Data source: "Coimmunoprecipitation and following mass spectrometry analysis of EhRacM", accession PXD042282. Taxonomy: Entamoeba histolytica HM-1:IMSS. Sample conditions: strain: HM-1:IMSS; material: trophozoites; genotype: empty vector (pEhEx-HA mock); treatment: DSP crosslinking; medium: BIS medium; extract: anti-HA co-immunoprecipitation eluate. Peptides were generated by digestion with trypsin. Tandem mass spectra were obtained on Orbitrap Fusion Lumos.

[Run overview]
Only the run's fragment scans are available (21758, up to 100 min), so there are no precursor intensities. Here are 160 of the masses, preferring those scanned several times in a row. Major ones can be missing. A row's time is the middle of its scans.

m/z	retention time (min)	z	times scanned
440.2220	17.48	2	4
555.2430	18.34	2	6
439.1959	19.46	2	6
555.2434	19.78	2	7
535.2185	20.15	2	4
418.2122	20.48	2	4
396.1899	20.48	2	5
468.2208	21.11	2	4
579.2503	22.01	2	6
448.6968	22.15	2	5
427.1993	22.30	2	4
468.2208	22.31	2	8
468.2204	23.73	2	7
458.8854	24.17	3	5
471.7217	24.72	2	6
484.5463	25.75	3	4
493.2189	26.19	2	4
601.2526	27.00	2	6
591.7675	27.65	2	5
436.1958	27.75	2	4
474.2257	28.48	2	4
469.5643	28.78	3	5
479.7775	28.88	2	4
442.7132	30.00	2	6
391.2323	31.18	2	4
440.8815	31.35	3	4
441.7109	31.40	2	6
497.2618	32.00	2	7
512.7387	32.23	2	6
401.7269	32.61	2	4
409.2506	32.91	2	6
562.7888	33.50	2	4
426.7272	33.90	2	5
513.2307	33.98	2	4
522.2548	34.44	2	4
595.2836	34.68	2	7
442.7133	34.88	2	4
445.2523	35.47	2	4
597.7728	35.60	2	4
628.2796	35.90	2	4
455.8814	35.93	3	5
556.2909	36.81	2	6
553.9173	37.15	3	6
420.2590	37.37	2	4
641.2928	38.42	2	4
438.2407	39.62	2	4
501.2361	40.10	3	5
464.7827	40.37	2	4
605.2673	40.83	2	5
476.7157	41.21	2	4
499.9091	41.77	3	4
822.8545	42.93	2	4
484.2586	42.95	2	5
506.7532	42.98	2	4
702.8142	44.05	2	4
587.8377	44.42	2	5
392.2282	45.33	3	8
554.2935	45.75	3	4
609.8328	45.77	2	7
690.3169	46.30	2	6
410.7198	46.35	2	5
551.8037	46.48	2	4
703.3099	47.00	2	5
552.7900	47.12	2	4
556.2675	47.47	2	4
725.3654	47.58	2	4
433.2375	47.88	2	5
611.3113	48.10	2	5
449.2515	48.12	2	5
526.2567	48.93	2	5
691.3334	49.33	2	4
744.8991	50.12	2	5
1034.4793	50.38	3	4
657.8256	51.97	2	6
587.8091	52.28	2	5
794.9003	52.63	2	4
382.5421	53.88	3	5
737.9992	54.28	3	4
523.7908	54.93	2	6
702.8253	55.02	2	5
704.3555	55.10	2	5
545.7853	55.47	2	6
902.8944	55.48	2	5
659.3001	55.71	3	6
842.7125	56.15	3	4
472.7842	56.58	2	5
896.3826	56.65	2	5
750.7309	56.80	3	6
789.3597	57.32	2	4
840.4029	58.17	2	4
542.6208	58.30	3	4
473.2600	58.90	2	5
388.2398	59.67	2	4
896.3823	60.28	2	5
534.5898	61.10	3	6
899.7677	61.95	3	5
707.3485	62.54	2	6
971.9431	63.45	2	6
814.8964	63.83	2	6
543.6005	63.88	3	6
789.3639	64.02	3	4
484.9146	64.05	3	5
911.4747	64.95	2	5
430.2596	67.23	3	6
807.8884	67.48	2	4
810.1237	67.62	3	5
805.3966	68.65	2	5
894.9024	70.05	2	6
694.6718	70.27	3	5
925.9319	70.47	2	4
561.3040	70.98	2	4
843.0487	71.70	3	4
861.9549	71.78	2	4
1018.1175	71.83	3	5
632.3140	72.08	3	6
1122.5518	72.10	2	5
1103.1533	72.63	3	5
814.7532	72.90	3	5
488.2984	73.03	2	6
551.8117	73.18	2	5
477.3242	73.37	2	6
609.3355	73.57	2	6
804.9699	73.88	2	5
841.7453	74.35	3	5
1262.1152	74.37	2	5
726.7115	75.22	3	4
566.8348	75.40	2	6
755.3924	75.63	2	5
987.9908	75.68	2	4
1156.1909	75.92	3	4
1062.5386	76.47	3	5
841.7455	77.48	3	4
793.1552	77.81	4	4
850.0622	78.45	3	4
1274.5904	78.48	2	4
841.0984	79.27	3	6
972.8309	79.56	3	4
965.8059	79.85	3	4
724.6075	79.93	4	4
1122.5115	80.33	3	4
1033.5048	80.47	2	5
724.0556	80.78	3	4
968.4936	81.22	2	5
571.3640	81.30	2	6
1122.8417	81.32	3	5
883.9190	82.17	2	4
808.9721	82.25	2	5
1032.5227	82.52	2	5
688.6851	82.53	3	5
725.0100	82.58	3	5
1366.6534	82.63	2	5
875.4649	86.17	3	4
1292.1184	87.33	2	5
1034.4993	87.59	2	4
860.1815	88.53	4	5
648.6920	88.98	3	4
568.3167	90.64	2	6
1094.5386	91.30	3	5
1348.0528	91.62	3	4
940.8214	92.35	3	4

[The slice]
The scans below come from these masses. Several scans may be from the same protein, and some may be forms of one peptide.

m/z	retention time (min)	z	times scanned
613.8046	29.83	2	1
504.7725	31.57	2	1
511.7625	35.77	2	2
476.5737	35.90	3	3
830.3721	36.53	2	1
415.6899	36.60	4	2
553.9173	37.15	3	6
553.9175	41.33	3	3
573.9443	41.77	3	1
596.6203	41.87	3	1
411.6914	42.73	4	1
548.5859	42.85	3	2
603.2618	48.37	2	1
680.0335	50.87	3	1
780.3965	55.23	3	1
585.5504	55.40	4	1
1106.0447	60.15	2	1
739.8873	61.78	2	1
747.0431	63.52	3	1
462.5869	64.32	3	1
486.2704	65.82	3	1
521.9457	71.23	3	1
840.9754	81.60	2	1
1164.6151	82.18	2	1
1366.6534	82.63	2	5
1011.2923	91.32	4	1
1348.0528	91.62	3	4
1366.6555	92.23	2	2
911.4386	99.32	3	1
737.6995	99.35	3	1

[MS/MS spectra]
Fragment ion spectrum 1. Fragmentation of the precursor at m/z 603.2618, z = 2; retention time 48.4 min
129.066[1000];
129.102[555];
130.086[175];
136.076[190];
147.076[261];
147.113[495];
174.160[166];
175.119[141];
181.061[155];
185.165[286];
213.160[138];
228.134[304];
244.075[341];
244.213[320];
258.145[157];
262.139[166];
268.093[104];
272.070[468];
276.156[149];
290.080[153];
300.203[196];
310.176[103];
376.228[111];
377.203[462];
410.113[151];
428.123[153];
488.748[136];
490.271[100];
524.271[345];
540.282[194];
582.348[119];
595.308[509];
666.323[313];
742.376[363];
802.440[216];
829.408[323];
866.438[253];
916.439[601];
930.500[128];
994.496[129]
Labelled peaks: 147.113 -> y1, 276.156 -> y2, 377.203 -> y3, 524.271 -> y4, 595.308 -> y5, 742.376 -> y6, 829.408 -> y7, 916.439 -> y8, 290.080 -> b2, 129.102 -> y1-18, 130.086 -> y1-17, 258.145 -> y2-18, 272.070 -> b2-18
Peptide: EC[+57.0215]SSFAFTEK
Reliability: 99%

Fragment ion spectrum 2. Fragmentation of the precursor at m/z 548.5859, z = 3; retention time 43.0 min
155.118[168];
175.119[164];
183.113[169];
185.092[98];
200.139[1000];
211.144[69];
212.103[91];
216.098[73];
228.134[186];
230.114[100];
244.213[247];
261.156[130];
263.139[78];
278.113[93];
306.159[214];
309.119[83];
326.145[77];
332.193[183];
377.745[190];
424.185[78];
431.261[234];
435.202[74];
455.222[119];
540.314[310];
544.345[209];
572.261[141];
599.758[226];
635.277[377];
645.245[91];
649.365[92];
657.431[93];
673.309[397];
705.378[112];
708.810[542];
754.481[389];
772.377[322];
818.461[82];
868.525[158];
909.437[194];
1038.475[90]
Labelled peaks: 175.119 -> y1, 306.159 -> y2, 435.202 -> y3, 572.261 -> y4, 673.309 -> y5, 772.377 -> y6, 909.437 -> y7, 455.222 -> y7^2, 1038.475 -> y8, 599.758 -> y9^2, 635.277 -> y10^2, 708.810 -> y11^2, 228.134 -> b2, 200.139 -> a2
Peptide: NIFAC[+57.0215]EHVTHEMR
Reliability: 99%
Likely co-fragmented peptide: QTNPLIVANK (2+), giving 230.114 -> b2, 261.156 -> y2, 332.193 -> y3, 431.261 -> y4, 544.345 -> y5, 657.431 -> y6, 754.481 -> y7, 868.525 -> y8

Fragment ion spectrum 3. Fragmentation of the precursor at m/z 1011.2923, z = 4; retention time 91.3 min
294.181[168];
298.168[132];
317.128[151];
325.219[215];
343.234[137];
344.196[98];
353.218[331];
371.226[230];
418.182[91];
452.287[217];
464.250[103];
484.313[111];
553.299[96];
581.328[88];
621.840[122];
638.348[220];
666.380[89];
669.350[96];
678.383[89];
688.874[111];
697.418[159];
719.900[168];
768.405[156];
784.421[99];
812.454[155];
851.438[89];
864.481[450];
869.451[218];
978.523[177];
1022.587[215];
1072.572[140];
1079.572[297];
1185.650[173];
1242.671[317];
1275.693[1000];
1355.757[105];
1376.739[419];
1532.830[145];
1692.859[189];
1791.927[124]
Labelled peaks: 294.181 -> y2, 666.380 -> y6, 864.481 -> y8, 978.523 -> y9, 1079.572 -> y10, 1275.693 -> y12, 638.348 -> y12^2, 1376.739 -> y13, 688.874 -> y13^2, 1532.830 -> y15, 1692.859 -> y16, 1791.927 -> y17, 1072.572 -> y21^2, 371.226 -> b4, 484.313 -> b5, 697.418 -> b7, 812.454 -> b8, 1022.587 -> b10, 1185.650 -> b11, 1242.671 -> b12, 1355.757 -> b13, 353.218 -> b4-18, 581.328 -> b6-17, 343.234 -> a4, 317.128 -> int(VC[+57.0215]G), 452.287 -> int(PVGVV)
Peptide: TVGIINVDPLYGITEIAEPVGVVC[+57.0215]GVTPVTNPTSTAIFK
Reliability: 99%

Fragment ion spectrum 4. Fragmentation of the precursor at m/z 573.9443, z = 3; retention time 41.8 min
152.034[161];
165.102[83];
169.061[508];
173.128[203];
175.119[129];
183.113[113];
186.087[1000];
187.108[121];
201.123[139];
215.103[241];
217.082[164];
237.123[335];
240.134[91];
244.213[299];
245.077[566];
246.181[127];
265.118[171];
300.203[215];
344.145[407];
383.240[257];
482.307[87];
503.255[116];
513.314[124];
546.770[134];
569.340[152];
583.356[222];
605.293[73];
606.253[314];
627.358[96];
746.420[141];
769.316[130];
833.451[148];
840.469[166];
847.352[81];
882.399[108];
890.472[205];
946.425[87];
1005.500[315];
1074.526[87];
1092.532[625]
Labelled peaks: 246.181 -> y2, 383.240 -> y3, 482.307 -> y4, 583.356 -> y5, 746.420 -> y6, 833.451 -> y7, 890.472 -> y8, 1005.500 -> y9, 503.255 -> y9^2, 1092.532 -> y10, 546.770 -> y10^2, 186.087 -> b2, 1074.526 -> y10-18, 169.061 -> b2-17, 173.128 -> int(TV-28), 183.113 -> int(TV-18), 187.108 -> int(VS), 201.123 -> int(TV), 215.103 -> int(VD), 217.082 -> int(DE-28), 237.123 -> int(YT-28), 245.077 -> int(DE), 265.118 -> int(YT), 344.145 -> int(VDE)
Peptide: GQVDEVSN[+0.9840]GSYTVHVK
Reliability: 99%

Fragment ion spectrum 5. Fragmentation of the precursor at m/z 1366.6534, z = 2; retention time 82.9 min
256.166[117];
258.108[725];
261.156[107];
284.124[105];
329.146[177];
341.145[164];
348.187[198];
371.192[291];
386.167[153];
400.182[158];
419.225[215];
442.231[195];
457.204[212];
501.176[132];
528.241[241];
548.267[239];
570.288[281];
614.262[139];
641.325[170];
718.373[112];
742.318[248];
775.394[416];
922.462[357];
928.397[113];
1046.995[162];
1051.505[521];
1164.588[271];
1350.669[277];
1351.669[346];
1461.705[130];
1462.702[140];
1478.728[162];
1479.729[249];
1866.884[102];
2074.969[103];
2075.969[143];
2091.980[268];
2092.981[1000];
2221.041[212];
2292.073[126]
Labelled peaks: 261.156 -> y2, 348.187 -> y3, 419.225 -> y4, 548.267 -> y5, 718.373 -> y7, 775.394 -> y8, 922.462 -> y9, 1051.505 -> y10, 1164.588 -> y11, 1350.669 -> y12, 1478.728 -> y13, 2091.980 -> y18, 258.108 -> b3, 371.192 -> b4, 442.231 -> b5, 570.288 -> b7, 641.325 -> b8, 1461.705 -> y13-17, 2074.969 -> y18-17, 256.166 -> int(AAI), 341.145 -> int(PEN), 501.176 -> int(PENC[+57.0215]), 614.262 -> int(PENC[+57.0215]I), 742.318 -> int(PENC[+57.0215]IQ), 1351.669 -> y12+i, 1462.702 -> y13-17+i, 1479.729 -> y13+i, 2075.969 -> y18-17+i
Peptide: DAAIAAGAPENC[+57.0215]IQWIEFGGIEASNK
Reliability: 99%

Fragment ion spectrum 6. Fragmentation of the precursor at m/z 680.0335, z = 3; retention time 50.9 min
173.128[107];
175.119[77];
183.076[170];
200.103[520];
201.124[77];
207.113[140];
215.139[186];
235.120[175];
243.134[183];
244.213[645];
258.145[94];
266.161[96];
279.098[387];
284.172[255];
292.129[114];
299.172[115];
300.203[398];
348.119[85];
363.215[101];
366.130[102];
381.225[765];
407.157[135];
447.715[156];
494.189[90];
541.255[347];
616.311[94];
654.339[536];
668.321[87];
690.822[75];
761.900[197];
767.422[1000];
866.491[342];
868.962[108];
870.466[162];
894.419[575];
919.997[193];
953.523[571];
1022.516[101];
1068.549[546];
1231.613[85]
Labelled peaks: 668.321 -> y5, 894.419 -> y7, 447.715 -> y7^2, 1022.516 -> y8, 870.466 -> y14^2, 919.997 -> y15^2, 200.103 -> b2, 299.172 -> b3, 767.422 -> b13^2, 258.145 -> y2-18, 183.076 -> b2-17
Peptide: AQVALKEYLKPEYTQEK
Reliability: 90%
Likely co-fragmented peptide: GAYDSVLLC[+57.0215]PHK (2+), giving 284.172 -> y2, 292.129 -> b3, 381.225 -> y3, 407.157 -> b4, 494.189 -> b5, 541.255 -> y4, 654.339 -> y5, 866.491 -> y7, 953.523 -> y8, 1068.549 -> y9, 1231.613 -> y10

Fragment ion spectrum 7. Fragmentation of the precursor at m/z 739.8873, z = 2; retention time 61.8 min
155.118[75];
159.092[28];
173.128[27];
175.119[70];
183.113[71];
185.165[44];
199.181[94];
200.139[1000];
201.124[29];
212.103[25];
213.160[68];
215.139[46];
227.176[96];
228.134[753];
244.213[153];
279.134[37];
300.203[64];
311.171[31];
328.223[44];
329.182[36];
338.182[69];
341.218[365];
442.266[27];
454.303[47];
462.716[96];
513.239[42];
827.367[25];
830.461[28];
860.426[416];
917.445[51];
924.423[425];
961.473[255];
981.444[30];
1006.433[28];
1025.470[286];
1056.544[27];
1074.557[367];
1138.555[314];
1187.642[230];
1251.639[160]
Labelled peaks: 175.119 -> y1, 338.182 -> y2, 827.367 -> y6, 924.423 -> y7, 462.716 -> y7^2, 1025.470 -> y8, 513.239 -> y8^2, 1138.555 -> y9, 1251.639 -> y10, 228.134 -> b2, 341.218 -> b3, 454.303 -> b4, 860.426 -> y7-64, 961.473 -> y8-64, 1074.557 -> y9-64, 1187.642 -> y10-64, 200.139 -> a2, 199.181 -> int(II-28), 212.103 -> int(PN), 215.139 -> int(LT), 227.176 -> int(II), 311.171 -> int(PNV), 328.223 -> int(ILT)
Peptide: NIILTPNVM[+15.9949]EYR
Reliability: 99%

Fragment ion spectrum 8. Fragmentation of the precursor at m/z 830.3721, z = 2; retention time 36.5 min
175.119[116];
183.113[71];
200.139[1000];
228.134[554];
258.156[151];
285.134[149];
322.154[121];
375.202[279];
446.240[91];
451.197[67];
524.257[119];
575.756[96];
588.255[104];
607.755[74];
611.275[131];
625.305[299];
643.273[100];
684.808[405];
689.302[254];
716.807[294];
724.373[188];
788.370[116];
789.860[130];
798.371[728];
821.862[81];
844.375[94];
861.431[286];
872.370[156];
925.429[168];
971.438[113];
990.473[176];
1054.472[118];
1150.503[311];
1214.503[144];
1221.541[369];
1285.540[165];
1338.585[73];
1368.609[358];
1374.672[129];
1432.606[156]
Compared with scan 2, the neutral mass is about 15.99 Da heavier. The peaks in common include that scan's b2 and y1. Moved by the same mass: that scan's y2 to 322.154, y3 to 451.197, y4 to 588.255, y5 to 689.302, y6 to 788.370.
Labelled peaks: 175.119 -> y1, 322.154 -> y2, 451.197 -> y3, 588.255 -> y4, 689.302 -> y5, 788.370 -> y6, 925.429 -> y7, 1054.472 -> y8, 1214.503 -> y9, 607.755 -> y9^2, 1285.540 -> y10, 643.273 -> y10^2, 1432.606 -> y11, 716.807 -> y11^2, 228.134 -> b2, 375.202 -> b3, 446.240 -> b4, 872.370 -> b7, 971.438 -> b8, 1338.585 -> b11, 258.156 -> y2-64, 524.257 -> y4-64, 625.305 -> y5-64, 724.373 -> y6-64, 861.431 -> y7-64, 990.473 -> y8-64, 1150.503 -> y9-64, 575.756 -> y9-64^2, 1221.541 -> y10-64, 611.275 -> y10-64^2, 1368.609 -> y11-64, 684.808 -> y11-64^2, 200.139 -> a2, 844.375 -> a7, 798.371 -> precursor-64^2, 821.862 -> precursor-17^2
Peptide: NIFAC[+57.0215]EHVTHEM[+15.9949]R
Reliability: 99%

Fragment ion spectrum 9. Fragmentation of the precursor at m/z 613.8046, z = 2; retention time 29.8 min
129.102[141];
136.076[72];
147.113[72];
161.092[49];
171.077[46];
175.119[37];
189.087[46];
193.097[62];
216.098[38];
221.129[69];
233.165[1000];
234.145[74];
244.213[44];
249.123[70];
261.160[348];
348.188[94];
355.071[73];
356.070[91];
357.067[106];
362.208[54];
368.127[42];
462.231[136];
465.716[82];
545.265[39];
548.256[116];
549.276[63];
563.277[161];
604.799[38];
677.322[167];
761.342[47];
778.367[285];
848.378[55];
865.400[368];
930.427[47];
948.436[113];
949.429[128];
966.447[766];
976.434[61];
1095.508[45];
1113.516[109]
Labelled peaks: 147.113 -> y1, 234.145 -> y2, 348.188 -> y3, 462.231 -> y4, 563.277 -> y5, 677.322 -> y6, 778.367 -> y7, 865.400 -> y8, 966.447 -> y9, 1113.516 -> y10, 261.160 -> b2, 362.208 -> b3, 129.102 -> y1-18, 545.265 -> y5-18, 761.342 -> y7-17, 848.378 -> y8-17, 948.436 -> y9-18, 949.429 -> y9-17, 1095.508 -> y10-18, 548.256 -> y10-18^2, 976.434 -> b9-17, 233.165 -> a2, 604.799 -> precursor-18^2, 161.092 -> int(TS-28), 171.077 -> int(TS-18), 189.087 -> int(TS), 216.098 -> int(TN), 221.129 -> int(FT-28), 249.123 -> int(FT)
Peptide: LFTSTNTNNSK
Reliability: 99%

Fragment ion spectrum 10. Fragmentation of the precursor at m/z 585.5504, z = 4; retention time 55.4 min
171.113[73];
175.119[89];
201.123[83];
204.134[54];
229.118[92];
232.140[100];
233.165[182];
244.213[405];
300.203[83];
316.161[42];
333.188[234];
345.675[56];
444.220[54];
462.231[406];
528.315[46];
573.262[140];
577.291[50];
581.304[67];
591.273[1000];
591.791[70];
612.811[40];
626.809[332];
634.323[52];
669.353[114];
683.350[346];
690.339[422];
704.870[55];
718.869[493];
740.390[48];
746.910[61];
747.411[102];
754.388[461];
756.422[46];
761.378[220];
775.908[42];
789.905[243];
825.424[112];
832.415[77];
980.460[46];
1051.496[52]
Labelled peaks: 175.119 -> y1, 232.140 -> y2, 333.188 -> y3, 462.231 -> y4, 591.273 -> y5, 690.339 -> y6, 345.675 -> y6^2, 761.378 -> y7, 832.415 -> y8, 528.315 -> b6, 756.422 -> b8, 626.809 -> b12^2, 683.350 -> b13^2, 718.869 -> b14^2, 754.388 -> b15^2, 789.905 -> b16^2, 825.424 -> b17^2, 316.161 -> y3-17, 444.220 -> y4-18, 573.262 -> y5-18, 171.113 -> int(VA), 201.123 -> int(LD-28), 229.118 -> int(LD)
Peptide: KASVAALDQHC[+57.0215]ALAAAAVEETGR
Reliability: 99%

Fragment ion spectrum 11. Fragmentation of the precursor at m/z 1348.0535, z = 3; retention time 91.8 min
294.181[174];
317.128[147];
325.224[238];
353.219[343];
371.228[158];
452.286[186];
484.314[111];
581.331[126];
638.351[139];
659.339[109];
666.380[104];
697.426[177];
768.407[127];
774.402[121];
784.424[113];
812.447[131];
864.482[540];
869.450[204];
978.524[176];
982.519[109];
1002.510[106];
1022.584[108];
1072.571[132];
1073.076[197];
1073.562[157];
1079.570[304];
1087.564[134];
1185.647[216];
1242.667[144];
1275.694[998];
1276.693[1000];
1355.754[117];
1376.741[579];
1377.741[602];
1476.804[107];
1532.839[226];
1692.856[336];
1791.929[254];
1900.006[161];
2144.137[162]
Same neutral mass as scan 3, at another charge and at about the same time. Recurring here: that scan's y10, y12, y12^2, y13, y15, y16, y17 and y21^2.
Labelled peaks: 294.181 -> y2, 666.380 -> y6, 864.482 -> y8, 978.524 -> y9, 1079.570 -> y10, 1275.694 -> y12, 638.351 -> y12^2, 1376.741 -> y13, 1532.839 -> y15, 1692.856 -> y16, 1791.929 -> y17, 2144.137 -> y21, 1072.571 -> y21^2, 371.228 -> b4, 484.314 -> b5, 697.426 -> b7, 812.447 -> b8, 1022.584 -> b10, 1185.647 -> b11, 1242.667 -> b12, 1355.754 -> b13, 353.219 -> b4-18, 581.331 -> b6-17, 317.128 -> int(VC[+57.0215]G), 452.286 -> int(PVGVV), 1073.076 -> y21^2+i, 1276.693 -> y12+i, 1377.741 -> y13+i
Peptide: TVGIINVDPLYGITEIAEPVGVVC[+57.0215]GVTPVTNPTSTAIFK
Reliability: 99%

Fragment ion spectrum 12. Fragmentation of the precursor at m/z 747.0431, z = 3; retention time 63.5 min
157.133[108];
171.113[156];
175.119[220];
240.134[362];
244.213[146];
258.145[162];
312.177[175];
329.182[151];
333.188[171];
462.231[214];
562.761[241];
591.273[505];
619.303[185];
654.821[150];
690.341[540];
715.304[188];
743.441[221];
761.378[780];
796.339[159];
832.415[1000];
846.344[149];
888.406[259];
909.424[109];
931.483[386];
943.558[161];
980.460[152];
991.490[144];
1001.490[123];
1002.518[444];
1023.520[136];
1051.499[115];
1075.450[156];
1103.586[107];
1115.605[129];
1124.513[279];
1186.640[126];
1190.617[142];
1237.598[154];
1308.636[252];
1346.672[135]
Labelled peaks: 175.119 -> y1, 333.188 -> y3, 462.231 -> y4, 591.273 -> y5, 690.341 -> y6, 761.378 -> y7, 832.415 -> y8, 931.483 -> y9, 1002.518 -> y10, 1115.605 -> y11, 1186.640 -> y12, 1346.672 -> y13, 991.490 -> y19^2, 258.145 -> b3, 329.182 -> b4, 1124.513 -> b11, 562.761 -> b11^2, 1237.598 -> b12, 619.303 -> b12^2, 1308.636 -> b13, 654.821 -> b13^2, 240.134 -> b3-18, 171.113 -> int(VA)
Peptide: ASVAALDQHC[+57.0215]ALAVAAVEETGR
Reliability: 99%

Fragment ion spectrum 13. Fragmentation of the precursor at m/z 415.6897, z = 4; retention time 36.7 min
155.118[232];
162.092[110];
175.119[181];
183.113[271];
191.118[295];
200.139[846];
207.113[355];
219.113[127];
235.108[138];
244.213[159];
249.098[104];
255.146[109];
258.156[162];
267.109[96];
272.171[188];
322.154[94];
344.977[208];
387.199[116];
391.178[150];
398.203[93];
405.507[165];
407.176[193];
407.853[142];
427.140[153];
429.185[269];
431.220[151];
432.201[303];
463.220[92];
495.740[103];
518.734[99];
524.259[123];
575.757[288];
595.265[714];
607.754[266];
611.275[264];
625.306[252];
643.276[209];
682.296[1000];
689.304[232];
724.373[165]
Same neutral mass as scan 8, at another charge and at about the same time. The peaks in common include scan 8's y1, y2, y5, y9^2 and y10^2.
Labelled peaks: 175.119 -> y1, 322.154 -> y2, 689.304 -> y5, 463.220 -> y7^2, 607.754 -> y9^2, 405.507 -> y9^3, 643.276 -> y10^2, 429.185 -> y10^3, 258.156 -> y2-64, 387.199 -> y3-64, 524.259 -> y4-64, 625.306 -> y5-64, 724.373 -> y6-64, 431.220 -> y7-64^2, 518.734 -> y8-18^2, 575.757 -> y9-64^2, 611.275 -> y10-64^2, 200.139 -> a2, 427.140 -> int(C[+57.0215]EH)
Peptide: NIFAC[+57.0215]EHVTHEM[+15.9949]R
Reliability: 99%

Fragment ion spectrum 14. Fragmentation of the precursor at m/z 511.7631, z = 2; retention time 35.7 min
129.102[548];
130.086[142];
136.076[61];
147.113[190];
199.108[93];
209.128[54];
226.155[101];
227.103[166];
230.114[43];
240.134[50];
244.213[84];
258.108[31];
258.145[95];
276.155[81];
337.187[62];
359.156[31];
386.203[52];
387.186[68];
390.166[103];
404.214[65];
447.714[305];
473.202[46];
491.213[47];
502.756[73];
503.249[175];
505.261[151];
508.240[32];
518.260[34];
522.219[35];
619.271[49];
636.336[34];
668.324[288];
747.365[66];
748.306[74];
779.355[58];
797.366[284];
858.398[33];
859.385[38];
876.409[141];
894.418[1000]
Against scan 6, this peptide measures about 1015.57 Da lighter. Shared peaks include scan 6's y5, y7 and y7^2.
Labelled peaks: 147.113 -> y1, 276.155 -> y2, 404.214 -> y3, 505.261 -> y4, 668.324 -> y5, 797.366 -> y6, 894.418 -> y7, 447.714 -> y7^2, 226.155 -> b2, 518.260 -> b4, 747.365 -> b6, 876.409 -> b7, 129.102 -> y1-18, 130.086 -> y1-17, 258.145 -> y2-18, 386.203 -> y3-18, 387.186 -> y3-17, 779.355 -> y6-18, 209.128 -> b2-17, 337.187 -> b3-18, 858.398 -> b7-18, 859.385 -> b7-17, 502.756 -> precursor-18^2, 503.249 -> precursor-17^2, 199.108 -> int(PE-28), 227.103 -> int(PE), 230.114 -> int(TQ), 258.108 -> int(QE), 359.156 -> int(TQE), 390.166 -> int(PEY), 491.213 -> int(PEYT), 522.219 -> int(EYTQ), 619.271 -> int(PEYTQ), 136.076 -> Imm-Y
Peptide: KPEYTQEK
Reliability: 99%

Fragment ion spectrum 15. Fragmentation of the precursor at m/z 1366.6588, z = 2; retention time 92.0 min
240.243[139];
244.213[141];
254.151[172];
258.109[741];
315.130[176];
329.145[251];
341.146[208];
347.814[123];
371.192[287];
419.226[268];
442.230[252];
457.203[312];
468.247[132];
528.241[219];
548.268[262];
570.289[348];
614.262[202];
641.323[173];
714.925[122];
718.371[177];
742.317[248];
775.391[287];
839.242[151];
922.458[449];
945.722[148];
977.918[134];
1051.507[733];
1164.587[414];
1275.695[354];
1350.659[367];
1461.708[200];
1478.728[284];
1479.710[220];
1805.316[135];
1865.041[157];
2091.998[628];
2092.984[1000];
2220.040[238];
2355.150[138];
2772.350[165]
The same precursor as scan 5, but 9 min later. Shared peaks include that scan's y7, y8, y9, y10, y11, y12, y13 and y18.
Labelled peaks: 419.226 -> y4, 548.268 -> y5, 718.371 -> y7, 775.391 -> y8, 922.458 -> y9, 1051.507 -> y10, 1164.587 -> y11, 1350.659 -> y12, 1478.728 -> y13, 2091.998 -> y18, 2220.040 -> y20, 258.109 -> b3, 371.192 -> b4, 442.230 -> b5, 570.289 -> b7, 641.323 -> b8, 1461.708 -> y13-17, 341.146 -> int(PEN), 614.262 -> int(PENC[+57.0215]I), 742.317 -> int(PENC[+57.0215]IQ), 2092.984 -> y18+i
Peptide: DAAIAAGAPENC[+57.0215]IQWIEFGGIEASNK
Reliability: 99%

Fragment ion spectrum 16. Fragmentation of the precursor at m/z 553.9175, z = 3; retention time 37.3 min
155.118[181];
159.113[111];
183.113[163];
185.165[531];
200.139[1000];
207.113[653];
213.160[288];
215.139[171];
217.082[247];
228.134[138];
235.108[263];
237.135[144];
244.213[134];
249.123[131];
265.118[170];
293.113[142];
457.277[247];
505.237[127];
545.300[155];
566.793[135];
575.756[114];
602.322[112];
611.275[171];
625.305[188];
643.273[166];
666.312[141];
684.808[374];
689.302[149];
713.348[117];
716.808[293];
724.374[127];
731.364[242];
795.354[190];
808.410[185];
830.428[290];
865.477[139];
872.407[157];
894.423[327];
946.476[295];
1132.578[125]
Same neutral mass as scan 8, in a different charge state. Shared peaks include scan 8's b2, y5, y10^2 and y11^2.
Labelled peaks: 689.302 -> y5, 643.273 -> y10^2, 716.808 -> y11^2, 228.134 -> b2, 625.305 -> y5-64, 724.374 -> y6-64, 611.275 -> y10-64^2, 684.808 -> y11-64^2, 200.139 -> a2
Peptide: NIFAC[+57.0215]EHVTHEM[+15.9949]R
Reliability: 90%

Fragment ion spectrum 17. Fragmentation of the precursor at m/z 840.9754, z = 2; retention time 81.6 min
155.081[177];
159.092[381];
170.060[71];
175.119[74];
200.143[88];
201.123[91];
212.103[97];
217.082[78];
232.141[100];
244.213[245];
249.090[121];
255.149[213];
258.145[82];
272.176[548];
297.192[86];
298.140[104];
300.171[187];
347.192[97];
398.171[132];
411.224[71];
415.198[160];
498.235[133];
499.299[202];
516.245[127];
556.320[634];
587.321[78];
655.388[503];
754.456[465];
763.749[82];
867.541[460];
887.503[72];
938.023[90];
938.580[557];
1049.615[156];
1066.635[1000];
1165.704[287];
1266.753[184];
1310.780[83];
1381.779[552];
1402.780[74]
Labelled peaks: 175.119 -> y1, 232.141 -> y2, 499.299 -> y5, 556.320 -> y6, 655.388 -> y7, 754.456 -> y8, 867.541 -> y9, 938.580 -> y10, 1066.635 -> y11, 1165.704 -> y12, 1266.753 -> y13, 1381.779 -> y14, 300.171 -> b2, 415.198 -> b3, 516.245 -> b4, 1049.615 -> y11-17, 498.235 -> b4-18, 272.176 -> a2, 155.081 -> int(GP), 201.123 -> int(TV), 212.103 -> int(GPG), 217.082 -> int(DT), 159.092 -> Imm-W
Peptide: WLDTVQALVVGPGLGR
Reliability: 99%

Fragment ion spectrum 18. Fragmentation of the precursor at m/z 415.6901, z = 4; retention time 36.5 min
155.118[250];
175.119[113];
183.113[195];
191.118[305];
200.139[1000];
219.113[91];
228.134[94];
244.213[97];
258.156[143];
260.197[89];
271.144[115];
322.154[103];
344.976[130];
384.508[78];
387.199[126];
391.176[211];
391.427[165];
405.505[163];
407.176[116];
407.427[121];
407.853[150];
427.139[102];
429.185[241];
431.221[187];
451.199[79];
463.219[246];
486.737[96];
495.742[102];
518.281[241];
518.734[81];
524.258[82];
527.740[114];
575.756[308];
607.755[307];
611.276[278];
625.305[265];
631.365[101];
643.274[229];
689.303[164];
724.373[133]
The same neutral mass as scan 16, in a different charge state. The peaks in common include scan 16's b2, y5 and y10^2.
Labelled peaks: 175.119 -> y1, 322.154 -> y2, 451.199 -> y3, 689.303 -> y5, 463.219 -> y7^2, 527.740 -> y8^2, 607.755 -> y9^2, 405.505 -> y9^3, 643.274 -> y10^2, 429.185 -> y10^3, 228.134 -> b2, 258.156 -> y2-64, 387.199 -> y3-64, 524.258 -> y4-64, 625.305 -> y5-64, 724.373 -> y6-64, 431.221 -> y7-64^2, 495.742 -> y8-64^2, 518.734 -> y8-18^2, 575.756 -> y9-64^2, 611.276 -> y10-64^2, 200.139 -> a2, 191.118 -> int(FA-28), 219.113 -> int(FA), 427.139 -> int(C[+57.0215]EH)
Peptide: NIFAC[+57.0215]EHVTHEM[+15.9949]R
Reliability: 99%

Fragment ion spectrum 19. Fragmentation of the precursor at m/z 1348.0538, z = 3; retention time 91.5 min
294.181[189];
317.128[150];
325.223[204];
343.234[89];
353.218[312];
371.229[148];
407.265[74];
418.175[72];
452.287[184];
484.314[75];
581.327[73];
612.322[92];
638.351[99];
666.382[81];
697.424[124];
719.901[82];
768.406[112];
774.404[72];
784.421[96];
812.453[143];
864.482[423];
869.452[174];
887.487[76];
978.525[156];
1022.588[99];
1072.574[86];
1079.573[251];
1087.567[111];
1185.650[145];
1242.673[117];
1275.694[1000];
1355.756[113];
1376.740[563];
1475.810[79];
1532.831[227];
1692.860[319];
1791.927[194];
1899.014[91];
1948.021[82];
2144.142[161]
The same neutral mass as scan 3, in a different charge state and at about the same time. Shared peaks include that scan's y10, y12, y12^2, y13, y15, y16, y17 and y21^2.
Labelled peaks: 294.181 -> y2, 407.265 -> y3, 666.382 -> y6, 864.482 -> y8, 978.525 -> y9, 1079.573 -> y10, 1275.694 -> y12, 638.351 -> y12^2, 1376.740 -> y13, 1475.810 -> y14, 1532.831 -> y15, 1692.860 -> y16, 1791.927 -> y17, 1948.021 -> y19, 2144.142 -> y21, 1072.574 -> y21^2, 371.229 -> b4, 484.314 -> b5, 697.424 -> b7, 812.453 -> b8, 1022.588 -> b10, 1185.650 -> b11, 1242.673 -> b12, 1355.756 -> b13, 1899.014 -> b18, 353.218 -> b4-18, 581.327 -> b6-17, 343.234 -> a4, 317.128 -> int(VC[+57.0215]G), 418.175 -> int(C[+57.0215]GVT), 452.287 -> int(PVGVV)
Peptide: TVGIINVDPLYGITEIAEPVGVVC[+57.0215]GVTPVTNPTSTAIFK
Reliability: 99%

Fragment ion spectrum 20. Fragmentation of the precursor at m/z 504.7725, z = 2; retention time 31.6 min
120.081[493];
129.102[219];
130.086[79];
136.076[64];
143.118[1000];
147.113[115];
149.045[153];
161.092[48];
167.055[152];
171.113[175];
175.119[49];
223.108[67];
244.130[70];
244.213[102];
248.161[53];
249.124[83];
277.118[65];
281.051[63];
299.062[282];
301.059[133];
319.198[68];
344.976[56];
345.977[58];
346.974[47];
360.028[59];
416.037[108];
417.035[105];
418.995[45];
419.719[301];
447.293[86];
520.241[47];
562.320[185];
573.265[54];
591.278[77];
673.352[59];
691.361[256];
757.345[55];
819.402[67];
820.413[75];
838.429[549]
Labelled peaks: 147.113 -> y1, 248.161 -> y2, 319.198 -> y3, 447.293 -> y4, 562.320 -> y5, 691.361 -> y6, 838.429 -> y7, 419.719 -> y7^2, 171.113 -> b2, 129.102 -> y1-18, 130.086 -> y1-17, 673.352 -> y6-18, 820.413 -> y7-18, 143.118 -> a2, 244.130 -> int(DK), 249.124 -> int(FE-28), 277.118 -> int(FE), 520.241 -> int(FEDK), 120.081 -> Imm-F
Peptide: GIFEDKATK
Reliability: 99%

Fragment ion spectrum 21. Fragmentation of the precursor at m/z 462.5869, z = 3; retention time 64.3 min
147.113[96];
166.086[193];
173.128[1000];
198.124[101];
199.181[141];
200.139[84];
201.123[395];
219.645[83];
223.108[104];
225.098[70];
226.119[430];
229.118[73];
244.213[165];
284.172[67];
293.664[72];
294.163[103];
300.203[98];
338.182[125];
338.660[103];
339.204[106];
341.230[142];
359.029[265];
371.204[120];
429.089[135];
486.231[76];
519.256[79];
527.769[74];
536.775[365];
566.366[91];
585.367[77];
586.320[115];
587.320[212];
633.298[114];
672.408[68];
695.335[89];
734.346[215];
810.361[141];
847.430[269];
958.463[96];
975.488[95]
Labelled peaks: 147.113 -> y1, 284.172 -> y2, 371.204 -> y3, 486.231 -> y4, 633.298 -> y5, 734.346 -> y6, 847.430 -> y7, 975.488 -> y8, 536.775 -> y9^2, 201.123 -> b2, 958.463 -> y8-17, 527.769 -> y9-18^2, 173.128 -> a2, 198.124 -> int(PQ-28), 225.098 -> int(SH), 226.119 -> int(PQ), 339.204 -> int(IPQ), 587.320 -> int(PQLTF)
Peptide: SIIPQLTFDSHK
Reliability: 99%

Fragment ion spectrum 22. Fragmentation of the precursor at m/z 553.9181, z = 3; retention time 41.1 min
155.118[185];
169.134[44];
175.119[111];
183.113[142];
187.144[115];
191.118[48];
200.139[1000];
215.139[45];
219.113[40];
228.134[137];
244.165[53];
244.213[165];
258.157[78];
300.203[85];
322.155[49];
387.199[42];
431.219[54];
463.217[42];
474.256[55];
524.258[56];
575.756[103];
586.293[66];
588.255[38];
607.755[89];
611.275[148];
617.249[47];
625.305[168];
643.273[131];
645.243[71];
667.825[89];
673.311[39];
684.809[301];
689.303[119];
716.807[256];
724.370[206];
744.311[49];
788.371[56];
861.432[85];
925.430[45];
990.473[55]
The same neutral mass as scan 18, in a different charge state, but 5 min later. Shared peaks include that scan's b2, y1, y2, y5, y7^2, y9^2 and y10^2.
Labelled peaks: 175.119 -> y1, 322.155 -> y2, 588.255 -> y4, 689.303 -> y5, 788.371 -> y6, 925.430 -> y7, 463.217 -> y7^2, 607.755 -> y9^2, 643.273 -> y10^2, 716.807 -> y11^2, 228.134 -> b2, 258.157 -> y2-64, 387.199 -> y3-64, 524.258 -> y4-64, 625.305 -> y5-64, 724.370 -> y6-64, 861.432 -> y7-64, 431.219 -> y7-64^2, 990.473 -> y8-64, 575.756 -> y9-64^2, 611.275 -> y10-64^2, 684.809 -> y11-64^2, 200.139 -> a2, 191.118 -> int(FA-28), 219.113 -> int(FA)
Peptide: NIFAC[+57.0215]EHVTHEM[+15.9949]R
Reliability: 99%

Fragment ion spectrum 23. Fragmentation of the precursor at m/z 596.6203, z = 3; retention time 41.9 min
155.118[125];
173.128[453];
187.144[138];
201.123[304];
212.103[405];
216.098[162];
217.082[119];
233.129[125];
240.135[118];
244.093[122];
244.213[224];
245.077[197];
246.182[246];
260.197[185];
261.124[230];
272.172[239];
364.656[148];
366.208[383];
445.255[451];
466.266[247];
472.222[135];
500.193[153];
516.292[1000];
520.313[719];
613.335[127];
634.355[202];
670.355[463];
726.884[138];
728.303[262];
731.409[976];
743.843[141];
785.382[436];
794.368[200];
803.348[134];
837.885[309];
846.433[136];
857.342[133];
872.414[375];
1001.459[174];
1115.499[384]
Labelled peaks: no ion series assigned
Peptide: unidentified
A peptide near this m/z would explain some peaks: NM[+15.9949]HTIDESDPNPYIK (3+), giving 260.197 -> y2, 500.193 -> b4, 520.313 -> y4, 634.355 -> y5, 728.303 -> b6, 731.409 -> y6, 846.433 -> y7, 857.342 -> b7

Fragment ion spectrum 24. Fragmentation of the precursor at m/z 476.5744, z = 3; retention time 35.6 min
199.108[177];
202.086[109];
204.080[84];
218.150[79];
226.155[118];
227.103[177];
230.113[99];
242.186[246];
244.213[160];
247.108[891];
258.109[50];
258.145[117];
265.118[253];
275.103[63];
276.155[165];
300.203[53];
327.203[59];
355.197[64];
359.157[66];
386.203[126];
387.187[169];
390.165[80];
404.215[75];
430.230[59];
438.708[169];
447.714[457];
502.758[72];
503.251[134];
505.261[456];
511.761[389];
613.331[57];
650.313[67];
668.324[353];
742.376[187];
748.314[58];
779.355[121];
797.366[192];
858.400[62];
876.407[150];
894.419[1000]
Against scan 14, this peptide measures about 405.19 Da heavier. Recurring here: scan 14's y2, y3, y4, y5, y6, y7 and y7^2.
Labelled peaks: 276.155 -> y2, 404.215 -> y3, 505.261 -> y4, 668.324 -> y5, 797.366 -> y6, 894.419 -> y7, 447.714 -> y7^2, 511.761 -> y8^2, 258.145 -> y2-18, 386.203 -> y3-18, 387.187 -> y3-17, 650.313 -> y5-18, 779.355 -> y6-18, 876.407 -> y7-18, 438.708 -> y7-18^2, 502.758 -> y8-18^2, 503.251 -> y8-17^2, 275.103 -> b2-18, 613.331 -> b5-18, 742.376 -> b6-18, 265.118 -> a2, 199.108 -> int(PE-28), 226.155 -> int(KP), 227.103 -> int(PE), 230.113 -> int(TQ), 242.186 -> int(LK), 258.109 -> int(QE), 355.197 -> int(KPE), 359.157 -> int(TQE), 390.165 -> int(PEY), 748.314 -> int(PEYTQE)
Peptide: EYLKPEYTQEK
Reliability: 99%

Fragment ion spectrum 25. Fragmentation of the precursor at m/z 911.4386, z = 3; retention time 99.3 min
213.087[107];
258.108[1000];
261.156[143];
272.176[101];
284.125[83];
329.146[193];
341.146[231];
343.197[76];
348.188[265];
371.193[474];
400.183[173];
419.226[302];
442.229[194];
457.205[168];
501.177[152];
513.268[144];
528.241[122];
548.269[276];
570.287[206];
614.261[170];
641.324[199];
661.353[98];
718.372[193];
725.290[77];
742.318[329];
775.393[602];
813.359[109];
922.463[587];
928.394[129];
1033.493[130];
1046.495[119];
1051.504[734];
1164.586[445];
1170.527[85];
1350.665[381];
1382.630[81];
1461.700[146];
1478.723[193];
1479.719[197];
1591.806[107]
Same neutral mass as scan 5, in a different charge state, but 16 min later. The peaks in common include that scan's y5, y7, y8, y9, y10, y11, y12 and y13.
Labelled peaks: 261.156 -> y2, 348.188 -> y3, 419.226 -> y4, 548.269 -> y5, 661.353 -> y6, 718.372 -> y7, 775.393 -> y8, 922.463 -> y9, 1051.504 -> y10, 1164.586 -> y11, 1350.665 -> y12, 1478.723 -> y13, 1591.806 -> y14, 1046.495 -> y18^2, 258.108 -> b3, 371.193 -> b4, 442.229 -> b5, 513.268 -> b6, 570.287 -> b7, 641.324 -> b8, 1382.630 -> b14, 1033.493 -> y10-18, 1461.700 -> y13-17, 343.197 -> a4, 341.146 -> int(PEN), 501.177 -> int(PENC[+57.0215]), 614.261 -> int(PENC[+57.0215]I), 742.318 -> int(PENC[+57.0215]IQ), 1479.719 -> y13+i
Peptide: DAAIAAGAPENC[+57.0215]IQWIEFGGIEASNK
Reliability: 99%

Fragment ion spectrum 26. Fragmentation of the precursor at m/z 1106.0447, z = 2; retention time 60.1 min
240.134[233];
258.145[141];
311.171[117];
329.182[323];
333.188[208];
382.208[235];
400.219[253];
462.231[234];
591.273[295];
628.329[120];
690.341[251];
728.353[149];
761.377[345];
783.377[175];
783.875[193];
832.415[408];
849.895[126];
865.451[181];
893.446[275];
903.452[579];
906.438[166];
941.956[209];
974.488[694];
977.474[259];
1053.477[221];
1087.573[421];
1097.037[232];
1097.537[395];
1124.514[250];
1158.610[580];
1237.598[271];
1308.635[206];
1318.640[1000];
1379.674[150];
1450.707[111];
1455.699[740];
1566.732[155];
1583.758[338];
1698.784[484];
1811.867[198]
Compared with scan 10, this peptide measures about 128.10 Da lighter. Shared peaks include scan 10's y3, y4, y5, y6, y7 and y8. Shifted by that mass: scan 10's b6 to 400.219 (b5 here), b8 to 628.329 (b7 here).
Labelled peaks: 333.188 -> y3, 462.231 -> y4, 591.273 -> y5, 690.341 -> y6, 761.377 -> y7, 832.415 -> y8, 903.452 -> y9, 974.488 -> y10, 1087.573 -> y11, 1158.610 -> y12, 1318.640 -> y13, 1455.699 -> y14, 728.353 -> y14^2, 1583.758 -> y15, 1698.784 -> y16, 849.895 -> y16^2, 1811.867 -> y17, 906.438 -> y17^2, 941.956 -> y18^2, 977.474 -> y19^2, 258.145 -> b3, 329.182 -> b4, 400.219 -> b5, 628.329 -> b7, 893.446 -> b9, 1053.477 -> b10, 1124.514 -> b11, 1237.598 -> b12, 1308.635 -> b13, 1379.674 -> b14, 1450.707 -> b15, 1566.732 -> y15-17, 783.377 -> y15-18^2, 783.875 -> y15-17^2, 240.134 -> b3-18, 311.171 -> b4-18, 382.208 -> b5-18, 865.451 -> a9, 1097.037 -> precursor-18^2, 1097.537 -> precursor-17^2
Peptide: ASVAALDQHC[+57.0215]ALAAAAVEETGR
Reliability: 99%

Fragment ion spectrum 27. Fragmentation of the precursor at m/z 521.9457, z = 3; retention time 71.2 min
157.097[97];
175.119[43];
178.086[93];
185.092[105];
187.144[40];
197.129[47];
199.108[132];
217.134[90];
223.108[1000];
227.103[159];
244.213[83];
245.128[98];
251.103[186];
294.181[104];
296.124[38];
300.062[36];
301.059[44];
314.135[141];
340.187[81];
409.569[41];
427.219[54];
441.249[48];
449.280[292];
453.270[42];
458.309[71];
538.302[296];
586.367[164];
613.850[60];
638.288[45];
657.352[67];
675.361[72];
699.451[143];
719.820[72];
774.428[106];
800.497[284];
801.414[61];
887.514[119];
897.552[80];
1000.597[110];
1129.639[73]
Labelled peaks: 294.181 -> y2, 441.249 -> y3, 538.302 -> y4, 675.361 -> y5, 774.428 -> y6, 887.514 -> y7, 1000.597 -> y8, 1129.639 -> y9, 613.850 -> y10^2, 409.569 -> y10^3, 251.103 -> b2, 223.108 -> a2, 157.097 -> int(SP-28), 185.092 -> int(SP), 199.108 -> int(PE-28), 227.103 -> int(PE), 296.124 -> int(SPE-18), 314.135 -> int(SPE), 340.187 -> int(PEL), 427.219 -> int(SPEL), 453.270 -> int(PELI)
Peptide: SYSPELIVHPFFK
Reliability: 99%
Likely co-fragmented peptide: FPTIQGLIR (2+), giving 175.119 -> y1, 245.128 -> b2, 458.309 -> y4, 586.367 -> y5, 699.451 -> y6, 800.497 -> y7, 897.552 -> y8

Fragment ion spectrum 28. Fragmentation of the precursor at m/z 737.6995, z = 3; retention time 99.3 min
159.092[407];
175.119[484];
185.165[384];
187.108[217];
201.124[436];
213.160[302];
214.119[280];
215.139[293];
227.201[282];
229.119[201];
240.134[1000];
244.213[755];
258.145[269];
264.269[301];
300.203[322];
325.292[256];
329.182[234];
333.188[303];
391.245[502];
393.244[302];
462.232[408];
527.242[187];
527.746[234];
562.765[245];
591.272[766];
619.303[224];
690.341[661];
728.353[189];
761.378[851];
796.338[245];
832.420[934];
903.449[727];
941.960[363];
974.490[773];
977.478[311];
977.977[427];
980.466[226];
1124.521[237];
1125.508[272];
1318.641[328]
The same neutral mass as scan 26, at another charge, but 39 min later. The peaks in common include that scan's y7, y8, y9, y10, y13, y14^2, y18^2 and y19^2.
Labelled peaks: 175.119 -> y1, 333.188 -> y3, 462.232 -> y4, 591.272 -> y5, 690.341 -> y6, 761.378 -> y7, 832.420 -> y8, 903.449 -> y9, 974.490 -> y10, 1318.641 -> y13, 728.353 -> y14^2, 941.960 -> y18^2, 977.478 -> y19^2, 258.145 -> b3, 329.182 -> b4, 527.242 -> b10^2, 1124.521 -> b11, 562.765 -> b11^2, 619.303 -> b12^2, 240.134 -> b3-18, 187.108 -> int(SV), 201.124 -> int(LD-28), 214.119 -> int(AAA), 229.119 -> int(LD), 527.746 -> b10^2+i, 977.977 -> y19^2+i
Peptide: ASVAALDQHC[+57.0215]ALAAAAVEETGR
Reliability: 99%

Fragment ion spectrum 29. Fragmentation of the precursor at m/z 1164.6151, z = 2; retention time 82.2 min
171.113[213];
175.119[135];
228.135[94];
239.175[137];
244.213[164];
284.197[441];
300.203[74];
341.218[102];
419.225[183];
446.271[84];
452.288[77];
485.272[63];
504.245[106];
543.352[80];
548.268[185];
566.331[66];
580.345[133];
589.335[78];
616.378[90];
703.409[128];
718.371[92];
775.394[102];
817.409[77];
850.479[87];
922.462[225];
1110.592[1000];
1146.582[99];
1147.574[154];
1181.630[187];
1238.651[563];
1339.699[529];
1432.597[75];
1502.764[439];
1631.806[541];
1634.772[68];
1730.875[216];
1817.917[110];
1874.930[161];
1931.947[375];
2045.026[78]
Labelled peaks: 175.119 -> y1, 446.271 -> y4, 616.378 -> y6, 703.409 -> y7, 850.479 -> y8, 1110.592 -> y10, 1181.630 -> y11, 1238.651 -> y12, 1339.699 -> y13, 1502.764 -> y14, 1631.806 -> y15, 1730.875 -> y16, 1817.917 -> y17, 1874.930 -> y18, 1931.947 -> y19, 2045.026 -> y20, 171.113 -> b2, 284.197 -> b3, 580.345 -> b7-18, 228.135 -> int(IGG), 341.218 -> int(IIGG)
Peptide: VAIIGGSVEYTGAPYFSGISALR
Reliability: 99%

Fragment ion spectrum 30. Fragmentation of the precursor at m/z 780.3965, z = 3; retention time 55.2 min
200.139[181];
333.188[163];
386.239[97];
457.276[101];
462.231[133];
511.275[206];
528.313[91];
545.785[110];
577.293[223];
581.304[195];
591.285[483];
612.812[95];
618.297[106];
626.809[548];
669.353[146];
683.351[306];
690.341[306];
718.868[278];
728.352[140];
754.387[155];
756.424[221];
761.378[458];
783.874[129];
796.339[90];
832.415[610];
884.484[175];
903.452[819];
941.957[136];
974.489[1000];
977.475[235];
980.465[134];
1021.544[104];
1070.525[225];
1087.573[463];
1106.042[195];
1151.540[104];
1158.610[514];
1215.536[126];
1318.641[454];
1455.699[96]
The same neutral mass as scan 10, in a different charge state and at about the same time. The peaks in common include scan 10's b13^2, b14^2, b15^2, y3, y4, y6, y7 and y8.
Labelled peaks: 333.188 -> y3, 462.231 -> y4, 690.341 -> y6, 761.378 -> y7, 832.415 -> y8, 903.452 -> y9, 974.489 -> y10, 1087.573 -> y11, 1158.610 -> y12, 1318.641 -> y13, 1455.699 -> y14, 728.352 -> y14^2, 941.957 -> y18^2, 977.475 -> y19^2, 1070.525 -> y21^2, 1106.042 -> y22^2, 200.139 -> b2, 386.239 -> b4, 457.276 -> b5, 528.313 -> b6, 756.424 -> b8, 884.484 -> b9, 1021.544 -> b10, 511.275 -> b10^2, 626.809 -> b12^2, 683.351 -> b13^2, 718.868 -> b14^2, 754.387 -> b15^2, 783.874 -> y15-17^2, 618.297 -> b12-17^2
Peptide: KASVAALDQHC[+57.0215]ALAAAAVEETGR
Reliability: 99%

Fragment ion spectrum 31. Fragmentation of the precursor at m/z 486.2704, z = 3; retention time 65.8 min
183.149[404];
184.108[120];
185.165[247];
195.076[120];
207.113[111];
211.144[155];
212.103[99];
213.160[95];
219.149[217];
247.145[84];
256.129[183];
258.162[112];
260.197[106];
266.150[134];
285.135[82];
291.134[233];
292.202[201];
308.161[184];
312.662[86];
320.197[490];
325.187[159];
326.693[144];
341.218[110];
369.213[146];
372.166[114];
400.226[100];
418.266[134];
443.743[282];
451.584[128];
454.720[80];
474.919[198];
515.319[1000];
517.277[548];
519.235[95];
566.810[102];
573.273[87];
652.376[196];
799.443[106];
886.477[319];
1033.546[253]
Labelled peaks: 260.197 -> y2, 418.266 -> y4, 515.319 -> y5, 258.162 -> y5^2, 652.376 -> y6, 326.693 -> y6^2, 799.443 -> y7, 400.226 -> y7^2, 886.477 -> y8, 443.743 -> y8^2, 1033.546 -> y9, 517.277 -> y9^2, 566.810 -> y10^2, 212.103 -> b2, 325.187 -> b3, 195.076 -> b2-17, 308.161 -> b3-17, 184.108 -> a2, 183.149 -> int(PI-28), 185.165 -> int(IV-28), 211.144 -> int(PI), 213.160 -> int(IV), 219.149 -> int(VF-28), 247.145 -> int(VF), 256.129 -> int(PSA), 285.135 -> int(FH), 369.213 -> int(PSAL), 372.166 -> int(SFH), 519.235 -> int(FSFH)
Peptide: NPIVFSFHPSALK
Reliability: 99%

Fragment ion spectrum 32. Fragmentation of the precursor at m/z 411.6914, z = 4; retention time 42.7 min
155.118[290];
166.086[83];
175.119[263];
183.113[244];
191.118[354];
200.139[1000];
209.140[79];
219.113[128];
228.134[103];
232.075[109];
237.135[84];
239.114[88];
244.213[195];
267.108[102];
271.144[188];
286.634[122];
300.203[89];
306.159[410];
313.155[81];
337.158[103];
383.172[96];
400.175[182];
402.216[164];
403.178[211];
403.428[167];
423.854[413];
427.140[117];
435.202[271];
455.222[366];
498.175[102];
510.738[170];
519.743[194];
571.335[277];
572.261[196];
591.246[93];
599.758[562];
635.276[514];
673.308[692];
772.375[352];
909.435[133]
Same neutral mass as scan 2, in a different charge state and at about the same time. The peaks in common include scan 2's y3, y4, y5, y6, y7, y7^2, y9^2 and y10^2.
Labelled peaks: 175.119 -> y1, 306.159 -> y2, 435.202 -> y3, 572.261 -> y4, 286.634 -> y4^2, 673.308 -> y5, 337.158 -> y5^2, 772.375 -> y6, 909.435 -> y7, 455.222 -> y7^2, 519.743 -> y8^2, 599.758 -> y9^2, 400.175 -> y9^3, 635.276 -> y10^2, 423.854 -> y10^3, 228.134 -> b2, 510.738 -> y8-18^2, 591.246 -> y9-17^2, 200.139 -> a2, 191.118 -> int(FA-28), 209.140 -> int(HV-28), 219.113 -> int(FA), 232.075 -> int(AC[+57.0215]), 237.135 -> int(HV), 239.114 -> int(TH), 267.108 -> int(EH), 427.140 -> int(C[+57.0215]EH), 498.175 -> int(AC[+57.0215]EH)
Peptide: NIFAC[+57.0215]EHVTHEMR
Reliability: 99%

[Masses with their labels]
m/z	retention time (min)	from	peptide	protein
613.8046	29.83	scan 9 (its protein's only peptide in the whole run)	LFTSTNTNNSK	Sjogren's syndrome/scleroderma autoantigen 1 (Autoantigen p27) protein (C4M0F7) (rests on one peptide)
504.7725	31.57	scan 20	GIFEDKATK	ADH2
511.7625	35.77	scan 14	KPEYTQEK	ADH2
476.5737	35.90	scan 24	EYLKPEYTQEK	ADH2
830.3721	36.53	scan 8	NIFAC[+57.0215]EHVTHEM[+15.9949]R	ADH2
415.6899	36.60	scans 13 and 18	NIFAC[+57.0215]EHVTHEM[+15.9949]R	ADH2
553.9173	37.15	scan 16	NIFAC[+57.0215]EHVTHEM[+15.9949]R	ADH2
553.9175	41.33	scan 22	NIFAC[+57.0215]EHVTHEM[+15.9949]R	ADH2
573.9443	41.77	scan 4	GQVDEVSN[+0.9840]GSYTVHVK	EHI_194450
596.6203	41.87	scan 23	not assigned	-
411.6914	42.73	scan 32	NIFAC[+57.0215]EHVTHEMR	ADH2
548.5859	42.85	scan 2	NIFAC[+57.0215]EHVTHEMR	ADH2
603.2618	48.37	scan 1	EC[+57.0215]SSFAFTEK	EHI_194450
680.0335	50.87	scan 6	AQVALKEYLKPEYTQEK	ADH2
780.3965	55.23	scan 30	KASVAALDQHC[+57.0215]ALAAAAVEETGR	ADH2
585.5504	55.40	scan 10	KASVAALDQHC[+57.0215]ALAAAAVEETGR	ADH2
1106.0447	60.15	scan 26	ASVAALDQHC[+57.0215]ALAAAAVEETGR	ADH2
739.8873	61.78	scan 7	NIILTPNVM[+15.9949]EYR	EHI_194450
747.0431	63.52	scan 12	ASVAALDQHC[+57.0215]ALAVAAVEETGR	a variant or close relative of ADH2
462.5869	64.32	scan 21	SIIPQLTFDSHK	EHI_194450
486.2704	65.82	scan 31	NPIVFSFHPSALK	ADH2
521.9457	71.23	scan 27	SYSPELIVHPFFK	EHI_194450
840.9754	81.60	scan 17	WLDTVQALVVGPGLGR	EHI_194450
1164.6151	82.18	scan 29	VAIIGGSVEYTGAPYFSGISALR	EHI_194450
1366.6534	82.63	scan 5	DAAIAAGAPENC[+57.0215]IQWIEFGGIEASNK	a variant or close relative of ADH2
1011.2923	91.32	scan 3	TVGIINVDPLYGITEIAEPVGVVC[+57.0215]GVTPVTNPTSTAIFK	ADH2
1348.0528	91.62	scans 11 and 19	TVGIINVDPLYGITEIAEPVGVVC[+57.0215]GVTPVTNPTSTAIFK	ADH2
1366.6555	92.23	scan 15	DAAIAAGAPENC[+57.0215]IQWIEFGGIEASNK	a variant or close relative of ADH2
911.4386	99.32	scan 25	DAAIAAGAPENC[+57.0215]IQWIEFGGIEASNK	a variant or close relative of ADH2
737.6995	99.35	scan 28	ASVAALDQHC[+57.0215]ALAAAAVEETGR	ADH2

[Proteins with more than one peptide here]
- Scans 1, 4, 7, 17, 21, 27 and 29: 7 peptides of ATP-dependent (S)-NAD(P)H-hydrate dehydratase (EHI_194450, C4LZV8). These scans cover residues 13-24, 30-52, 72-84, 95-110, 154-165, 195-210 and 260-269 of its 300 residues.
- Scans 2, 3, 5, 6, 8, 10, 11, 12, 13, 14, 15, 16, 18, 19, 20, 22, 24, 25, 26, 28, 30, 31 and 32: 11 peptides of Aldehyde-alcohol dehydrogenase 2 (ADH2, Q24803) or of its close relatives.